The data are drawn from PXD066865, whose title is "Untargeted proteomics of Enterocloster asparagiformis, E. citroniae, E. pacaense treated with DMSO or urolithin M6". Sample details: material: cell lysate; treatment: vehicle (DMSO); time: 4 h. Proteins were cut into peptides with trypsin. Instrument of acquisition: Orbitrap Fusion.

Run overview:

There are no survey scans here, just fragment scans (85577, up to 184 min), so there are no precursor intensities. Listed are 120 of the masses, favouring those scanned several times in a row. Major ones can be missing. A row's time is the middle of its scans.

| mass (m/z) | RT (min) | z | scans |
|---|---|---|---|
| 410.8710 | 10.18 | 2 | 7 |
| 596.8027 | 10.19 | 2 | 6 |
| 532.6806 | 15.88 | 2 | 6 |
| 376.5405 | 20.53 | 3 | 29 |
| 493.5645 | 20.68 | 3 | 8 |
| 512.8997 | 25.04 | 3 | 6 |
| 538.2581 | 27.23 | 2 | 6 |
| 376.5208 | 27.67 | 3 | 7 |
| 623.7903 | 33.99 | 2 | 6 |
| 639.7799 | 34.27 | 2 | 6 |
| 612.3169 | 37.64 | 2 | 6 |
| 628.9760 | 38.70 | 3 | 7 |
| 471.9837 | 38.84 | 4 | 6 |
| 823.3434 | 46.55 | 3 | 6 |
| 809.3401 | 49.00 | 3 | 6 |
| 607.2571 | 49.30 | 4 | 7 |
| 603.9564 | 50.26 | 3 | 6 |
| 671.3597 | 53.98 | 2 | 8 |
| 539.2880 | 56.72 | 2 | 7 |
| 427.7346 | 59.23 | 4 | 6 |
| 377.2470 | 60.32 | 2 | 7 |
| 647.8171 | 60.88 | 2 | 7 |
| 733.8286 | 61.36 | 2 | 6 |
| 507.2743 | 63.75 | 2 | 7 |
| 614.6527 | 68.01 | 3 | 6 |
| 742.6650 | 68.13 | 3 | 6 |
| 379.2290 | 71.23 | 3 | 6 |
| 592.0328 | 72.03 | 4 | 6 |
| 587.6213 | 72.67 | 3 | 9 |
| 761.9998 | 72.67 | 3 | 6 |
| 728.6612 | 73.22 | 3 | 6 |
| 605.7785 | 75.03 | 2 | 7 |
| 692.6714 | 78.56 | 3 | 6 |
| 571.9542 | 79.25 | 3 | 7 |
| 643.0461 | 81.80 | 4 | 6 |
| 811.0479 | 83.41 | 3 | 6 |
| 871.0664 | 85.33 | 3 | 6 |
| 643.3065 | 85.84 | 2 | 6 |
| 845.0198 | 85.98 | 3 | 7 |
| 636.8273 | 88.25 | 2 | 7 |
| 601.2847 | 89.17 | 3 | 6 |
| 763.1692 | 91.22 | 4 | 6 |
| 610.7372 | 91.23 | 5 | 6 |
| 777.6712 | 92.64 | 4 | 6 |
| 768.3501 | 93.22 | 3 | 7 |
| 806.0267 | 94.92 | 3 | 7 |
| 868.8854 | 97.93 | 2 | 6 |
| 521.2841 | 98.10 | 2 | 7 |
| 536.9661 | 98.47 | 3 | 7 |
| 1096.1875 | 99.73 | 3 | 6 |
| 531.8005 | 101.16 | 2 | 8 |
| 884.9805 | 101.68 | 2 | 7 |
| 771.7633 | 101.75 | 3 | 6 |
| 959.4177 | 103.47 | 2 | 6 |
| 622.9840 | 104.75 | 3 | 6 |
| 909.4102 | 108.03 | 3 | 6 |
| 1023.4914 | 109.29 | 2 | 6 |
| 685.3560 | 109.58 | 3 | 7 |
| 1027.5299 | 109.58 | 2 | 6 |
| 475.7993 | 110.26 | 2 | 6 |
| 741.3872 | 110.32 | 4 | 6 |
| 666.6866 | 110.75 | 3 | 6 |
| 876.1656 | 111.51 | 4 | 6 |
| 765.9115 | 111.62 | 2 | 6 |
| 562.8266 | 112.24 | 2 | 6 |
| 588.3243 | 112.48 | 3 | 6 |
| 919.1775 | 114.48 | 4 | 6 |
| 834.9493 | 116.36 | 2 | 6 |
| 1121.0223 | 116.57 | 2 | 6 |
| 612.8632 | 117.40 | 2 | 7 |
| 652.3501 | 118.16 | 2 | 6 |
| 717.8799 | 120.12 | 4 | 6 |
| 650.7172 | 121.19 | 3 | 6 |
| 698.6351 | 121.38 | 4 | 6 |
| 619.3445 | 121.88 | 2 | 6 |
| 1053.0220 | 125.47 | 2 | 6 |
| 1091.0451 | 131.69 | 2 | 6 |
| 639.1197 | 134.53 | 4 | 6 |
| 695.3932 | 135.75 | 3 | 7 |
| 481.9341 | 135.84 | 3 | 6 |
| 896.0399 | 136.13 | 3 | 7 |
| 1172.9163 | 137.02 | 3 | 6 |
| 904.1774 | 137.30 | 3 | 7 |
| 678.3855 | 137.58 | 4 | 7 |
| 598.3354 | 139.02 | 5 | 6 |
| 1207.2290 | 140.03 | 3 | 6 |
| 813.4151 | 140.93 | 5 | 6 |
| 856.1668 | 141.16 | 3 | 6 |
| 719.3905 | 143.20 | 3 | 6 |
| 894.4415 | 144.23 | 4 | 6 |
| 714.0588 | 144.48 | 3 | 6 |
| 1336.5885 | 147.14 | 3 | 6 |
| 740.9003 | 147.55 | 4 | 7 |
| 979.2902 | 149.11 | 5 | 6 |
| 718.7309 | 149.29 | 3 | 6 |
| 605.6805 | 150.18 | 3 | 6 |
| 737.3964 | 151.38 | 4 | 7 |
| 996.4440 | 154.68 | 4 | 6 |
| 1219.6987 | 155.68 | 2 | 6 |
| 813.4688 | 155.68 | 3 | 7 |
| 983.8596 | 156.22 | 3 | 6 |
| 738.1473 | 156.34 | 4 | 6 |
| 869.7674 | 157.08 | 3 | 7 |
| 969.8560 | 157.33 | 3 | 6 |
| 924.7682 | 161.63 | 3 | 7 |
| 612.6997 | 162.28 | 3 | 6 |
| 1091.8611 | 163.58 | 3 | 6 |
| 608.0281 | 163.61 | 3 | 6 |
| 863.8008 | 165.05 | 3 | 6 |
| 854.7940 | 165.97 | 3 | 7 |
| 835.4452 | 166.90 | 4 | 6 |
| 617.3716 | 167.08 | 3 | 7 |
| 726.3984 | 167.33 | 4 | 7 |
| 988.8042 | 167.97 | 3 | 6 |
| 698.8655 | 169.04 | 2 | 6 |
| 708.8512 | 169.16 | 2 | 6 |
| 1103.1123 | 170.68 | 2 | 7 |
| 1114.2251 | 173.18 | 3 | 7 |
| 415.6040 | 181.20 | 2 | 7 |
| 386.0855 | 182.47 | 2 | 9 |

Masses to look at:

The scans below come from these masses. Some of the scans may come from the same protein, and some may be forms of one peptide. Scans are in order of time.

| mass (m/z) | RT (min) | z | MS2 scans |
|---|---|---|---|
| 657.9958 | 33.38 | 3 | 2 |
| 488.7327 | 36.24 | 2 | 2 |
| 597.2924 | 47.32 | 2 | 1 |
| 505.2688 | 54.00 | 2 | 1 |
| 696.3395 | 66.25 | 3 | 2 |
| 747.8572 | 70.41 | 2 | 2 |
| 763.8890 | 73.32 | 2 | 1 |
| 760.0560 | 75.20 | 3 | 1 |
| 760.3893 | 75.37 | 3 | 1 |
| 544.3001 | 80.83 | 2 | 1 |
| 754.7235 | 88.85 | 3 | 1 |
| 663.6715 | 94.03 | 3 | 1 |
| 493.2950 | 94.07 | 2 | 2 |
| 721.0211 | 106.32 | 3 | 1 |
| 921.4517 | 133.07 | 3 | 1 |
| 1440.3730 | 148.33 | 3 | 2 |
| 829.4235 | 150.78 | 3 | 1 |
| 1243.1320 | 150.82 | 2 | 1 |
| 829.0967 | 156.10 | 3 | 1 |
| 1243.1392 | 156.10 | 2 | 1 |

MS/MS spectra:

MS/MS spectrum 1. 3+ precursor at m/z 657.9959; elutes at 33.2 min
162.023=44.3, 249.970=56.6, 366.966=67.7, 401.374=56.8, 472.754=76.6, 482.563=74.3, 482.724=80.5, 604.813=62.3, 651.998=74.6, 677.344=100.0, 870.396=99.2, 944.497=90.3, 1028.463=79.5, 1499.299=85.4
Putative IDs:
  GGSRPEASQTGPGITDGKEK [60%]
  something unlisted [40%]
Ion assignments: y9++ 472.754, parent-H2O+++ 651.998, y6 677.344, b9 870.396, y9 944.497, b11 1028.463

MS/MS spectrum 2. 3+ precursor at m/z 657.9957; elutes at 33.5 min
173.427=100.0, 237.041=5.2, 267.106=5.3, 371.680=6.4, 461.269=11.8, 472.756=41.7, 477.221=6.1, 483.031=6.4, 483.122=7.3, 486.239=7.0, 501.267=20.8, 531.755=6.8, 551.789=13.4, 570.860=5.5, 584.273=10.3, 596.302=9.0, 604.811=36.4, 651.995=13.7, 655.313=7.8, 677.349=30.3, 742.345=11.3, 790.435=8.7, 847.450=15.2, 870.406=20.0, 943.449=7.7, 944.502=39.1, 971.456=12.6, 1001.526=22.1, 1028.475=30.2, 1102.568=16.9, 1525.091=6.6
Putative IDs:
  GGSRPEASQTGPGITDGKEK [99%]
Ion assignments: b8++ 371.680, y4 461.269, y9++ 472.756, b10-H2O++ 477.221, b10++ 486.239, y10++ 501.267, y11++ 551.789, b6 584.273, parent-H2O+++ 651.995, b7 655.313, y6 677.349, b8 742.345, y7 790.435, y8 847.450, b9 870.406, y9 944.502, b10 971.456, y10 1001.526, b11 1028.475, y11 1102.568

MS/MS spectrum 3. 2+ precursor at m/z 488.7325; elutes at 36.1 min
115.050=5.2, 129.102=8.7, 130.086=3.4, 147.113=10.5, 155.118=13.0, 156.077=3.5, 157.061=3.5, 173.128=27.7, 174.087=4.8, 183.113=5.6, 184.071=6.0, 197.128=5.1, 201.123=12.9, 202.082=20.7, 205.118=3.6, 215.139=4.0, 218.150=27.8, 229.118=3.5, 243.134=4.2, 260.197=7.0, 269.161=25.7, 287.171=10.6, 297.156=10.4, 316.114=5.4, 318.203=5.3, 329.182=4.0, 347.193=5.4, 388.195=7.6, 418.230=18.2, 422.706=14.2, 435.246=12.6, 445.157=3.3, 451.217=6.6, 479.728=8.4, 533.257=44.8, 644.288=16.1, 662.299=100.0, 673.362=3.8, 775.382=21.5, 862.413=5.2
Putative IDs:
  GGSLEDAEAK [99%]
Ion assignments: b2 115.050, y1-H2O 129.102, y1-NH3 130.086, y1 147.113, a3 174.087, b3-H2O 184.071, y2-NH3 201.123, b3 202.082, internal-LE-CO 215.139, y2 218.150, internal-LE 243.134, b4-H2O 297.156, internal-EDA 316.114, y3-H2O 329.182, y3 347.193, y7++ 388.195, y4 418.230, y8-H2O++ 422.706, internal-EDAE 445.157, y9-H2O++ 451.217, parent-H2O++ 479.728, y5 533.257, y6-H2O 644.288, y6 662.299, y7 775.382, y8 862.413

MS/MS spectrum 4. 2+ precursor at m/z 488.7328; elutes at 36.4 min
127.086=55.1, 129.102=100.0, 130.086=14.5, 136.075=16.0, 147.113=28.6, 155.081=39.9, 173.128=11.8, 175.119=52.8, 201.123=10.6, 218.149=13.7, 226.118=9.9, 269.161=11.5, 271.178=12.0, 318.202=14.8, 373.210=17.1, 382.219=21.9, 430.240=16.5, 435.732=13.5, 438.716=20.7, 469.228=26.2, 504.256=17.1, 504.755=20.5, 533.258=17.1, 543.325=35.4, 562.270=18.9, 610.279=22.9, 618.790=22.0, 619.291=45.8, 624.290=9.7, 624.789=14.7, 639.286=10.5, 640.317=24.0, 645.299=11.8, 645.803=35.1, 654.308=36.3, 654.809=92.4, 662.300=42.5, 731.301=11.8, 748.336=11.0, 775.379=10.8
Same precursor as scan 3 and at about the same time. Recurring here: that scan's y1, y2, y5, y6 and y7.
Putative IDs:
  GGSLEDAEAK [90%]
Ion assignments: y1-H2O 129.102, y1-NH3 130.086, y1 147.113, y2-NH3 201.123, y2 218.149, y5 533.258, y6 662.300, y7 775.379

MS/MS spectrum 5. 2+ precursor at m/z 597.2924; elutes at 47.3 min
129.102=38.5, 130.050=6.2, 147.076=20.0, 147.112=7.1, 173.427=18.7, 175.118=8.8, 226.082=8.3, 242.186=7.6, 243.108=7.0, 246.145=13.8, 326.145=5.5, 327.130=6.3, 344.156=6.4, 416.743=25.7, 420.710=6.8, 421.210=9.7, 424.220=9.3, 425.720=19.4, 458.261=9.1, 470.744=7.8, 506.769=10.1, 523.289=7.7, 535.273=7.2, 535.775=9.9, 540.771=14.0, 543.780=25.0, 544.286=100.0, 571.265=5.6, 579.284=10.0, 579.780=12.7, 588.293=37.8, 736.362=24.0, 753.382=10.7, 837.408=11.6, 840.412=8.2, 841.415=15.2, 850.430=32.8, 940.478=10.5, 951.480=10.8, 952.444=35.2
Putative IDs:
  QNTPTEVGGYK [99%]
Ion assignments: y1-H2O 129.102, y1 147.112, b2-NH3 226.082, b2 243.108, b3-H2O 326.145, b3-NH3 327.130, b3 344.156, y4 424.220, y8++ 425.720, y5 523.289, parent-H2O++ 588.293, y7-NH3 736.362, y7 753.382, y8 850.430, y9 951.480

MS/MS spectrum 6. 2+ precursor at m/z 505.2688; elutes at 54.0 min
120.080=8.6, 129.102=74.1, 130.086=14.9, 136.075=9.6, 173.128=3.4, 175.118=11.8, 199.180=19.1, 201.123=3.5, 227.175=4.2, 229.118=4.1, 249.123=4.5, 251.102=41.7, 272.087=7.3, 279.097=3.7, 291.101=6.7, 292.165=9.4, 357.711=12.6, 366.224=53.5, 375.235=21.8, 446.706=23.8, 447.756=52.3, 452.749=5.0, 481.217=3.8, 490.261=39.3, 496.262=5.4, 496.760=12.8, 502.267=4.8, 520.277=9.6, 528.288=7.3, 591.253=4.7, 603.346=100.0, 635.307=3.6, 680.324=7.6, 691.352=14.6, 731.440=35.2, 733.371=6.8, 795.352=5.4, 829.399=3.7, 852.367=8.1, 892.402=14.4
Putative IDs:
  DYKLDTVR [99%]
Ion assignments: immonium Y 136.075, internal-TV-CO 173.128, y1 175.118, internal-TV 201.123, internal-LD 229.118, a2 251.102, b2 279.097, internal-YK 292.165, y6-NH3++ 357.711, y6++ 366.224, y3 375.235, y7++ 447.756, y4 490.261, parent-H2O++ 496.262, parent-NH3++ 496.760, b4-H2O 502.267, b4 520.277, y5 603.346, b5 635.307, y6 731.440

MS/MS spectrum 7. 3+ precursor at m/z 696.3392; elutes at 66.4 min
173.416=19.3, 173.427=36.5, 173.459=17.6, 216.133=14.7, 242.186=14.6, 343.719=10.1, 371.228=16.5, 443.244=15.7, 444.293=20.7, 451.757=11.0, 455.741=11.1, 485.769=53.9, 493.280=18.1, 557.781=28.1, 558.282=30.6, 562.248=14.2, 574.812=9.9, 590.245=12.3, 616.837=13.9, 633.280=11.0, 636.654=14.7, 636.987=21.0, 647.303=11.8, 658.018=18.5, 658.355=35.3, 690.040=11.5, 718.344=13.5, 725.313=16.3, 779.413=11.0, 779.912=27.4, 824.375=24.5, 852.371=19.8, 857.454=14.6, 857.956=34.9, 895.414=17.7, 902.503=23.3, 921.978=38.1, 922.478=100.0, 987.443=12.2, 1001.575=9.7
Putative IDs: no confident match

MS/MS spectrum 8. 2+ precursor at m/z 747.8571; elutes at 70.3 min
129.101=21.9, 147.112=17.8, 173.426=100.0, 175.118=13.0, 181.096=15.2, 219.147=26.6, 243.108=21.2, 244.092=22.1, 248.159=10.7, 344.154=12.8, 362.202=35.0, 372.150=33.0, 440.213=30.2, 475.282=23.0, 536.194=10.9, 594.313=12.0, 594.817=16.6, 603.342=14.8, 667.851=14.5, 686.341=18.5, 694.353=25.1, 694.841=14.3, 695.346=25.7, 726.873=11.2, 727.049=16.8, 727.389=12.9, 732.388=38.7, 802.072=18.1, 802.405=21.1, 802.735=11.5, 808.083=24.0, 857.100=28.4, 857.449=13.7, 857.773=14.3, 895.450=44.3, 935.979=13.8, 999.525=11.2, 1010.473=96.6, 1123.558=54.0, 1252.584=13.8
Putative IDs:
  AGNELDYEQINTK [99%]
Ion assignments: y1-H2O 129.101, y1 147.112, b3 243.108, internal-NE 244.092, y2 248.159, a4 344.154, y3 362.202, b4 372.150, y4 475.282, internal-DYEQ 536.194, y5 603.342, y6 732.388, y7 895.450, y8 1010.473, y9 1123.558

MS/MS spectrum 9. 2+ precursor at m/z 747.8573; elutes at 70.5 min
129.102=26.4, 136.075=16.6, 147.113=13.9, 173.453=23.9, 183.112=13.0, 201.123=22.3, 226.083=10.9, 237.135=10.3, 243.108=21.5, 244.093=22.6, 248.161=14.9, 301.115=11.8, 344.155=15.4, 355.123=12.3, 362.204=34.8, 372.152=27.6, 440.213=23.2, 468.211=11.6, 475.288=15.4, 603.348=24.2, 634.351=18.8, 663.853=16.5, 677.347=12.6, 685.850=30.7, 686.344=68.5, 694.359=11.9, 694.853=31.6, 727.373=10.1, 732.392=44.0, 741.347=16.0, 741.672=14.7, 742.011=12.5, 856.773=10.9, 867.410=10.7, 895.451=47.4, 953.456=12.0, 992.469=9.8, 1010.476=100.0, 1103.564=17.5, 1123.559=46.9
Same precursor as scan 8 and at about the same time. Recurring here: scan 8's y2, y3, y4, y5, y6, y7, y8 and y9.
Putative IDs:
  AGNELDYEQINTK [99%]
Ion assignments: y1-H2O 129.102, immonium Y 136.075, y1 147.113, b3-NH3 226.083, b3 243.108, internal-NE 244.093, y2 248.161, internal-GNE 301.115, a4 344.155, b4-NH3 355.123, y3 362.204, b4 372.152, b5-NH3 468.211, y4 475.288, y5 603.348, y6 732.392, y7 895.451, y8-H2O 992.469, y8 1010.476, y9 1123.559

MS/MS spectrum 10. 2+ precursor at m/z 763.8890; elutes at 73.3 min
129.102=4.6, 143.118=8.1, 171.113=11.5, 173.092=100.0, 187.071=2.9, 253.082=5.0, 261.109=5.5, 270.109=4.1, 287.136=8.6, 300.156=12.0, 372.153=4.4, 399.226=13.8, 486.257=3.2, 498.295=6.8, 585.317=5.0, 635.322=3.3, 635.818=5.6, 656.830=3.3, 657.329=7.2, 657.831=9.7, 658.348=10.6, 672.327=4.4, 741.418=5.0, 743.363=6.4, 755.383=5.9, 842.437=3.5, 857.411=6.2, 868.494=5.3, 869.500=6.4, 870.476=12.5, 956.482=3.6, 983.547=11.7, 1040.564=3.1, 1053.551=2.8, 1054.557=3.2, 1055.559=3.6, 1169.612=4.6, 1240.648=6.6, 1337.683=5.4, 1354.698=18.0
Putative IDs:
  AVEVVKDEIGEANPG [99%]
Ion assignments: a2 143.118, b2 171.113, y2 173.092, internal-GE 187.071, y3-NH3 270.109, y3 287.136, b3 300.156, internal-GEAN 372.153, b4 399.226, internal-KDEI 486.257, b5 498.295, b11++ 585.317, y7 657.329, b7 741.418, parent-NH3++ 755.383, b8 870.476, b9 983.547, b10 1040.564, b11 1169.612, b12 1240.648, b13-NH3 1337.683, b13 1354.698

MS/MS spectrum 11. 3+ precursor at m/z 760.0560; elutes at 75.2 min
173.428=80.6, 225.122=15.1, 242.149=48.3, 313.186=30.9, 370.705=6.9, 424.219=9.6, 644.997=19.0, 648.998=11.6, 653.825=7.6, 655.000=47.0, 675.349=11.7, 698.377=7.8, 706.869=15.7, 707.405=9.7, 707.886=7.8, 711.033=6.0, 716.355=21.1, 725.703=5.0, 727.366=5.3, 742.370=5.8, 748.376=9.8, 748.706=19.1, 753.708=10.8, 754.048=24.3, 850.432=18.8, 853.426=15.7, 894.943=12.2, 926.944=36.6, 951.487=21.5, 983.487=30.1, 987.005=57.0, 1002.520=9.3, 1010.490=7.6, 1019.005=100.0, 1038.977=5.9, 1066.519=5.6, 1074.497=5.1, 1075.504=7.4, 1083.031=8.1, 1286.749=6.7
Relative to scan 5, the neutral mass is about 1084.58 Da heavier. Shared peaks include that scan's y4, y8 and y9.
Putative IDs:
  IQAIM[Oxidation]ENLRQNTPTEVGGYK [99%]
Ion assignments: b2-NH3 225.122, b2 242.149, b3 313.186, y4 424.219, y12++ 675.349, parent-H2O+++ 754.048, y8 850.432, y15++ 853.426, y16-CH4SO++ 894.943, y16++ 926.944, y9 951.487, y17++ 983.487, y18-CH4SO++ 987.005, y18-NH3++ 1010.490, y18++ 1019.005, b19++ 1066.519, y19++ 1083.031

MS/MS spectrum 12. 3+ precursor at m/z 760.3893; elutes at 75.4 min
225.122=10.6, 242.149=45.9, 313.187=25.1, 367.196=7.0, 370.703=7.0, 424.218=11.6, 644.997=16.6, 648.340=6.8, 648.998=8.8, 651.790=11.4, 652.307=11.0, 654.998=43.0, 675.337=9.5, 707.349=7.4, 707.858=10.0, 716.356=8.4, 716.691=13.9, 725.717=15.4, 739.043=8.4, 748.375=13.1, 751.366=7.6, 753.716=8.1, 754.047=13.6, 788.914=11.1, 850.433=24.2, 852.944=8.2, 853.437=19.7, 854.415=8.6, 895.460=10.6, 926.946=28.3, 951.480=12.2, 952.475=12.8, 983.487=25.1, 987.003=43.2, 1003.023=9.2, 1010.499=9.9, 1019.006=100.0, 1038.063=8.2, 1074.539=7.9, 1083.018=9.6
Putative IDs:
  IQAIM[Oxidation]ENLRQNTPTEVGGYK as its M+1 isotope [99%]
Ion assignments: b2-NH3 225.122, b2 242.149, b3 313.187, y3 367.196, y4 424.218, y12++ 675.337, parent-H2O+++ 754.047, y14++ 788.914, y8 850.433, y15++ 853.437, y16++ 926.946, y9 951.480, y17++ 983.487, y18-CH4SO++ 987.003, y18-NH3++ 1010.499, y18++ 1019.006, y19-NH3++ 1074.539, y19++ 1083.018

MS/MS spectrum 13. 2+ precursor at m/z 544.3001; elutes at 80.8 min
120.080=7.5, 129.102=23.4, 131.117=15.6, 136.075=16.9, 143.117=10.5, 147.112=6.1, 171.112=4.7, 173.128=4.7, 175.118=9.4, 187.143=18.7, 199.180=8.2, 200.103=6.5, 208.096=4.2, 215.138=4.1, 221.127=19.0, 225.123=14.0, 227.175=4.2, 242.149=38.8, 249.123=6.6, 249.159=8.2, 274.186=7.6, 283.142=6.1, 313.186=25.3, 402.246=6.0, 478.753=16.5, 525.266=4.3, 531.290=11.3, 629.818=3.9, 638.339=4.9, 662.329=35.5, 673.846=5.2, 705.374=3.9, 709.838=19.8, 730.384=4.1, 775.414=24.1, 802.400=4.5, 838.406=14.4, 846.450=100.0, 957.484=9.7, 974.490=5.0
Putative IDs:
  IQAIMENLR [99%]
Ion assignments: y1 175.118, internal-QA 200.103, b2-NH3 225.123, b2 242.149, b3 313.186, y3 402.246, y8-H2O++ 478.753, y4 531.290, y5 662.329, y6 775.414, y7 846.450, y8-NH3 957.484

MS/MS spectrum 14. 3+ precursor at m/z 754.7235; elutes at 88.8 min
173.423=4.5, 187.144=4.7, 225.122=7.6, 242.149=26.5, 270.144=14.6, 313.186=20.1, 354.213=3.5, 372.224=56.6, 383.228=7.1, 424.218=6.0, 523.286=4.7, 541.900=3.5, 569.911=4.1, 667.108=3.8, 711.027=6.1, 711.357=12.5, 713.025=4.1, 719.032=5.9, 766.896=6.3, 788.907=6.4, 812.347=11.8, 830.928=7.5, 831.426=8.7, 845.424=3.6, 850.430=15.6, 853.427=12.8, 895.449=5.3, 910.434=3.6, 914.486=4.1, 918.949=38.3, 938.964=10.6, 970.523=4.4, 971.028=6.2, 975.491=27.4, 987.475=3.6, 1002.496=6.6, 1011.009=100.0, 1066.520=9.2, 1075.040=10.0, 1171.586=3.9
Compared with scan 11, the neutral mass is about 16.00 Da lighter. Shared peaks include scan 11's b2, b3, y4, y8 and y15++. Moved by the same mass, divided by the ion's charge: scan 11's y16++ to 918.949, y17++ to 975.491, y18++ to 1011.009, y19++ to 1075.040.
Putative IDs:
  IQAIMENLRQNTPTEVGGYK [90%]
Ion assignments: b2-NH3 225.122, b2 242.149, b3 313.186, y4 424.218, y5 523.286, y14++ 788.907, y8 850.430, y15++ 853.427, y16-NH3++ 910.434, y16++ 918.949, y17++ 975.491, y18-NH3++ 1002.496, y18++ 1011.009, y19-NH3++ 1066.520, y19++ 1075.040

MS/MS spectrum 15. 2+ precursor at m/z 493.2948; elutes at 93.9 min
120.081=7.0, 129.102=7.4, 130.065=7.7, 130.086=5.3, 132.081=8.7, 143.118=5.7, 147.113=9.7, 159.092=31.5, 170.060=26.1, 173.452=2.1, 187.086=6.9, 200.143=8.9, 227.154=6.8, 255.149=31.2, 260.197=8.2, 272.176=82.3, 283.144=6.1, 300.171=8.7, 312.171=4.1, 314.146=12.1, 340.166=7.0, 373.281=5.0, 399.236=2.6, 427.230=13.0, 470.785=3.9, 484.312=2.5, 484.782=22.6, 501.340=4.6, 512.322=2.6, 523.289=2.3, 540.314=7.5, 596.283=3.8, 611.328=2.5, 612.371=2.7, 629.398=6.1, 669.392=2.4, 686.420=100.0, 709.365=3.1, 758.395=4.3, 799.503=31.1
Putative IDs:
  WIGQQILK [99%]
Ion assignments: y1-H2O 129.102, y1-NH3 130.086, y1 147.113, immonium W 159.092, y2 260.197, a2 272.176, b2 300.171, internal-GQQ 314.146, y3 373.281, internal-IGQQ 427.230, y4-NH3 484.312, parent-NH3++ 484.782, y4 501.340, b5-NH3 596.283, y5-NH3 612.371, y5 629.398, y6-NH3 669.392, y6 686.420, b6-NH3 709.365, y7 799.503

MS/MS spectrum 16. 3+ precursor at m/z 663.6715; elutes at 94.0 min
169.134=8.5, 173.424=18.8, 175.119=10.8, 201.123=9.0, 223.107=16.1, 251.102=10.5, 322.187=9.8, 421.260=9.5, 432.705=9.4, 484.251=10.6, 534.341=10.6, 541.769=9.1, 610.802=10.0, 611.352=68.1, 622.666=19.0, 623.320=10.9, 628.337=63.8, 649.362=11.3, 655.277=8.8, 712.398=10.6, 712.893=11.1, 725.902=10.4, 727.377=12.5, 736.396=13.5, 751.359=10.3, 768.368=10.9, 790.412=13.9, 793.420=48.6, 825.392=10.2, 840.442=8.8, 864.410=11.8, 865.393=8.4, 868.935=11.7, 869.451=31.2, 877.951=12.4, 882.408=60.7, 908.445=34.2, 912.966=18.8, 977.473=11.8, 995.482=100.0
Putative IDs: unknown

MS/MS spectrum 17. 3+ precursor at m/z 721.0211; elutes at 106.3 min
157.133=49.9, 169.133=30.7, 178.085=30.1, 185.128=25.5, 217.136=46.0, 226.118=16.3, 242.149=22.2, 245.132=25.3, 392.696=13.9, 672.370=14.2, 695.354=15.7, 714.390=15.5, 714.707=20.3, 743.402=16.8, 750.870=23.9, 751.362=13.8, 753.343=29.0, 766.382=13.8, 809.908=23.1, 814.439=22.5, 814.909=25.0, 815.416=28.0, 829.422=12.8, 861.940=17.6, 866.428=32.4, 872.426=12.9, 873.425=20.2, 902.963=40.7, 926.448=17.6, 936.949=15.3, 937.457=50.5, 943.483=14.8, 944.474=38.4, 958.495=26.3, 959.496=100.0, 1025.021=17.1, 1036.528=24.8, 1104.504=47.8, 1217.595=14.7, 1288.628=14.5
Putative IDs:
  DKDAISATAALC[+58.0055]EAAAYYKK [90%]
Ion assignments: b2-H2O 226.118, b8-H2O++ 392.696, y5 672.370, y6 743.402, y14++ 766.382, y15++ 809.908, y7 814.439, y16++ 866.428, b9 873.425, b10-H2O 926.448, y8 943.483, b10 944.474, y9 1104.504, y10 1217.595, y11 1288.628

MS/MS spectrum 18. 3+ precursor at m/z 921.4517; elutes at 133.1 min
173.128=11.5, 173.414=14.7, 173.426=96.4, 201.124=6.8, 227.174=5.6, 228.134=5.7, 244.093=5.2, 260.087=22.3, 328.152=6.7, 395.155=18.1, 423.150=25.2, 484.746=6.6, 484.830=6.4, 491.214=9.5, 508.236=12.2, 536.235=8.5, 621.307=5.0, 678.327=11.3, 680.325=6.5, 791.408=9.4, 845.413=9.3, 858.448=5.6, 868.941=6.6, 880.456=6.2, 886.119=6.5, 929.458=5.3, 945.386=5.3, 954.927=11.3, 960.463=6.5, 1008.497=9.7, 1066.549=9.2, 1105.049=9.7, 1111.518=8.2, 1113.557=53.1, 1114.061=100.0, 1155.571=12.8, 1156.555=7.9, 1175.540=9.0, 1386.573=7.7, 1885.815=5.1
Putative IDs:
  SGDYIPLTGNMSGSLLC[+58.0055]EYVLSQKK as its M+1 isotope [90%]
Ion assignments: b3 260.087, a4 395.155, b4 423.150, b5 536.235, y16++ 929.458, y18++ 1008.497, y20-NH3++ 1105.049, y20++ 1113.557, y20++ isotope 1114.061, y9 1155.571

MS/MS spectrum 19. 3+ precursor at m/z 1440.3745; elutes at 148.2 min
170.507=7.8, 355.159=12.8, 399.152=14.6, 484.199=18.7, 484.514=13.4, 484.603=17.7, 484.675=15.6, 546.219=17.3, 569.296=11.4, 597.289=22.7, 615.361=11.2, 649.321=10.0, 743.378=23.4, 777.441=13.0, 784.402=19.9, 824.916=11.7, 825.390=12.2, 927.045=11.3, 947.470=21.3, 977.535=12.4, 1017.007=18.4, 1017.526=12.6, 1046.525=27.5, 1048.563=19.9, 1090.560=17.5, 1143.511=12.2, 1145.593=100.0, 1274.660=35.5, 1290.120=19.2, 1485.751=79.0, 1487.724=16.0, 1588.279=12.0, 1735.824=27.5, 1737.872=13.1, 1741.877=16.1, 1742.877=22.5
Putative IDs:
  ELGFTHVYVVPEQELPDGEFPTVSYPNPEAAEAFELGLK [90%]
Ion assignments: internal-PEQ 355.159, internal-PDGE 399.152, internal-PEQE 484.199, internal-PDGEF 546.219, internal-PEQEL 597.289, y14++ 743.378, y7 777.441, b7 784.402, y15++ 824.916, b8 947.470, y9 977.535, y19++ 1017.007, b9 1046.525, y10 1048.563, y20++ 1090.560, b10 1145.593, y12 1274.660, y14 1485.751, y16 1735.824, b15 1741.877, b15 isotope 1742.877

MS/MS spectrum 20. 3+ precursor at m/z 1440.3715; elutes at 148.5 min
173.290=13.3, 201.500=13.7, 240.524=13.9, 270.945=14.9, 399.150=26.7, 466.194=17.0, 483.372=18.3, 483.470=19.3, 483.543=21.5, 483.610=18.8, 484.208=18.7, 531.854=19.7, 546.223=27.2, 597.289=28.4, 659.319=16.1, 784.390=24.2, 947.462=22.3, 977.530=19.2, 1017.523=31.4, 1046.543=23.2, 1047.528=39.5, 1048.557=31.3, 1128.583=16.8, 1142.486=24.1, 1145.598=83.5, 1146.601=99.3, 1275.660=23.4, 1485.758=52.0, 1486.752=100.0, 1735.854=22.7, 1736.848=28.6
Same precursor as scan 19 and at about the same time. Shared peaks include scan 19's b8, b10, y9, y10, y14 and y16.
Putative IDs:
  ELGFTHVYVVPEQELPDGEFPTVSYPNPEAAEAFELGLK [60%]
  something unlisted [40%]
Ion assignments: internal-PDGE 399.150, internal-PDGEF 546.223, internal-PEQEL 597.289, b8 947.462, y9 977.530, y10 1048.557, b10 1145.598, b10 isotope 1146.601, y14 1485.758, y16 1735.854, y16 isotope 1736.848

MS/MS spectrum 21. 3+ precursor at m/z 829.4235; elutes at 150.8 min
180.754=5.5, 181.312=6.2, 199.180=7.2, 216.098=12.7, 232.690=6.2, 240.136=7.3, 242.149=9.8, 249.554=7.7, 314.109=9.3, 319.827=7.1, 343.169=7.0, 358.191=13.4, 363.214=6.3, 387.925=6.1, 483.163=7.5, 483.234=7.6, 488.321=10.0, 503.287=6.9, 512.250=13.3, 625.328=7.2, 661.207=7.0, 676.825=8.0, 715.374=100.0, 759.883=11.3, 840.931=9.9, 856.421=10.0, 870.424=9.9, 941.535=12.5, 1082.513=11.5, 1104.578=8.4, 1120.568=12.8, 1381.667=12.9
Putative IDs:
  SNPGGVLN[Deamidated]GAVDIADYLLPDNLTR as its M+1 isotope [90%]
Ion assignments: y6++ 358.191, y4 503.287, b6 512.250, b7 625.328, y6 715.374, y13++ 759.883, y8 941.535, b12 1082.513, b15 1381.667

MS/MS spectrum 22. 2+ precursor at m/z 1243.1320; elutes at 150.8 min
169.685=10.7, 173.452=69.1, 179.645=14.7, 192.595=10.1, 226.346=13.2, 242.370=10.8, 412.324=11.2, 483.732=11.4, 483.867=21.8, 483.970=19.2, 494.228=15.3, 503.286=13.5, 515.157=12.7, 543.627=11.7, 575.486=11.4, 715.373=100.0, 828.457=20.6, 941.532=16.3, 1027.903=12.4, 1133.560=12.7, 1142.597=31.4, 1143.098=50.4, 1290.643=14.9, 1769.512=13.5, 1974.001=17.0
Putative IDs:
  SNPGGVLN[Deamidated]GAVDIADYLLPDNLTR [90%]
Ion assignments: b6-H2O 494.228, y4 503.286, y6 715.373, y7 828.457, y8 941.532, y22-H2O++ 1133.560, y22++ 1142.597, y22++ isotope 1143.098, y11 1290.643, y18 1974.001

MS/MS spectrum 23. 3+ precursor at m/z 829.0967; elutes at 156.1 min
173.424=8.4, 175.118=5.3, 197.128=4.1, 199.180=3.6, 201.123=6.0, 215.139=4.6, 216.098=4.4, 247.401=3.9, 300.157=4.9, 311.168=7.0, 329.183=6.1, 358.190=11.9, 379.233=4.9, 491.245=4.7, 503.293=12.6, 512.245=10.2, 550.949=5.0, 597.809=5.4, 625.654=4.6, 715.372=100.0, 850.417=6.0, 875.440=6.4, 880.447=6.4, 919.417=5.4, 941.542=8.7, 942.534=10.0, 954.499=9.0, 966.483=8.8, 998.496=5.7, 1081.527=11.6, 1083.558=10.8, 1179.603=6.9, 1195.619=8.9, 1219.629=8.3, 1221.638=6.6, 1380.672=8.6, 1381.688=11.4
Putative IDs:
  SNPGGVLNGAVDIADYLLPDNLTR as its M+1 isotope [90%]
Ion assignments: y1 175.118, internal-LT-H2O 197.128, internal-LT 215.139, internal-DIA 300.157, internal-NLT 329.183, y6++ 358.190, y4 503.293, b6 512.245, y6 715.372, y8 941.542, b12 1081.527, y10 1219.629, b15 1380.672

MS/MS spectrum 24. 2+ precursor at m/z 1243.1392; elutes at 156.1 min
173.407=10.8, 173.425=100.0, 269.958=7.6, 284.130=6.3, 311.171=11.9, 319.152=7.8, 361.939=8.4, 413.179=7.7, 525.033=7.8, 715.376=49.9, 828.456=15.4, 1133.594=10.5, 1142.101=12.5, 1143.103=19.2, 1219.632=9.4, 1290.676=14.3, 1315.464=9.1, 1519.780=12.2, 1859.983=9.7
Putative IDs:
  SNPGGVLNGAVDIADYLLPDNLTR as its M+1 isotope [90%]
Ion assignments: internal-PGGV 311.171, b5 413.179, y6 715.376, y7 828.456, y22-NH3++ 1133.594, y22++ 1142.101, y10 1219.632, y11 1290.676, y17 1859.983

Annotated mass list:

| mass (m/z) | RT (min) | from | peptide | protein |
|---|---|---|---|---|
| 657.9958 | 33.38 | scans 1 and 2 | GGSRPEASQTGPGITDGKEK | Peptidase, S41 family (C0D033) |
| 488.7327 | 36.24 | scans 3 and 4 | GGSLEDAEAK | Phosphoglucomutase (C0DBT8) |
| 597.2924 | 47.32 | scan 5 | QNTPTEVGGYK | Phosphoglucomutase (C0DBT8) |
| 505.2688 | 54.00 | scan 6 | DYKLDTVR | Phosphoglucomutase (C0DBT8) |
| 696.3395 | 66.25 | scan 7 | no label | - |
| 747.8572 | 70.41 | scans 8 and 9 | AGNELDYEQINTK | Peptidase, S41 family (C0D033) |
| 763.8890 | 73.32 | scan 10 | AVEVVKDEIGEANPG | Peptidase, S41 family (C0D033) |
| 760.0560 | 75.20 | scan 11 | IQAIM[Oxidation]ENLRQNTPTEVGGYK | Phosphoglucomutase (C0DBT8) |
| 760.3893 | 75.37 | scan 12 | IQAIM[Oxidation]ENLRQNTPTEVGGYK as its M+1 isotope | Phosphoglucomutase (C0DBT8) |
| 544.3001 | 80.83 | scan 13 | IQAIMENLR | Phosphoglucomutase (C0DBT8) |
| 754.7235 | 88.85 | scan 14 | IQAIMENLRQNTPTEVGGYK | Phosphoglucomutase (C0DBT8) |
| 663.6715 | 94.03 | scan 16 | no label | - |
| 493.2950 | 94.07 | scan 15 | WIGQQILK | Phosphoglucomutase (C0DBT8) |
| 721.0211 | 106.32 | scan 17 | DKDAISATAALC[+58.0055]EAAAYYKK | Phosphoglucomutase (C0DBT8) |
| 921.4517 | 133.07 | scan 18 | SGDYIPLTGNMSGSLLC[+58.0055]EYVLSQKK as its M+1 isotope | Phosphoglucomutase (C0DBT8) |
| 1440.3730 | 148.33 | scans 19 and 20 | ELGFTHVYVVPEQELPDGEFPTVSYPNPEAAEAFELGLK | Phosphoglucomutase (C0DBT8) |
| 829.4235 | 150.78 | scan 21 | SNPGGVLN[Deamidated]GAVDIADYLLPDNLTR as its M+1 isotope | Peptidase, S41 family (C0D033) |
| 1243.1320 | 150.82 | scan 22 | SNPGGVLN[Deamidated]GAVDIADYLLPDNLTR | Peptidase, S41 family (C0D033) |
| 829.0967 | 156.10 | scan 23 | SNPGGVLNGAVDIADYLLPDNLTR as its M+1 isotope | Peptidase, S41 family (C0D033) |
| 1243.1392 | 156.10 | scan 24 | SNPGGVLNGAVDIADYLLPDNLTR as its M+1 isotope | Peptidase, S41 family (C0D033) |

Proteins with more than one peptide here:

- Scans 2, 8, 9, 10, 21, 22, 23 and 24: 4 peptides of Peptidase, S41 family (CLOSTASPAR_02614, C0D033, [Clostridium] asparagiforme). These scans cover residues 63-95, 292-315 and 449-463 of its 463 residues. Scan 1 may belong here too.
- Scans 3, 4, 5, 6, 11, 12, 13, 14, 15, 17, 18 and 19: 9 peptides of Phosphoglucomutase (CLOSTASPAR_06745, C0DBT8, [Clostridium] asparagiforme). These scans cover residues 196-234, 263-287, 328-335, 362-381, 418-437, 443-450 and 497-506 of its 522 residues. Scan 20 may belong here too.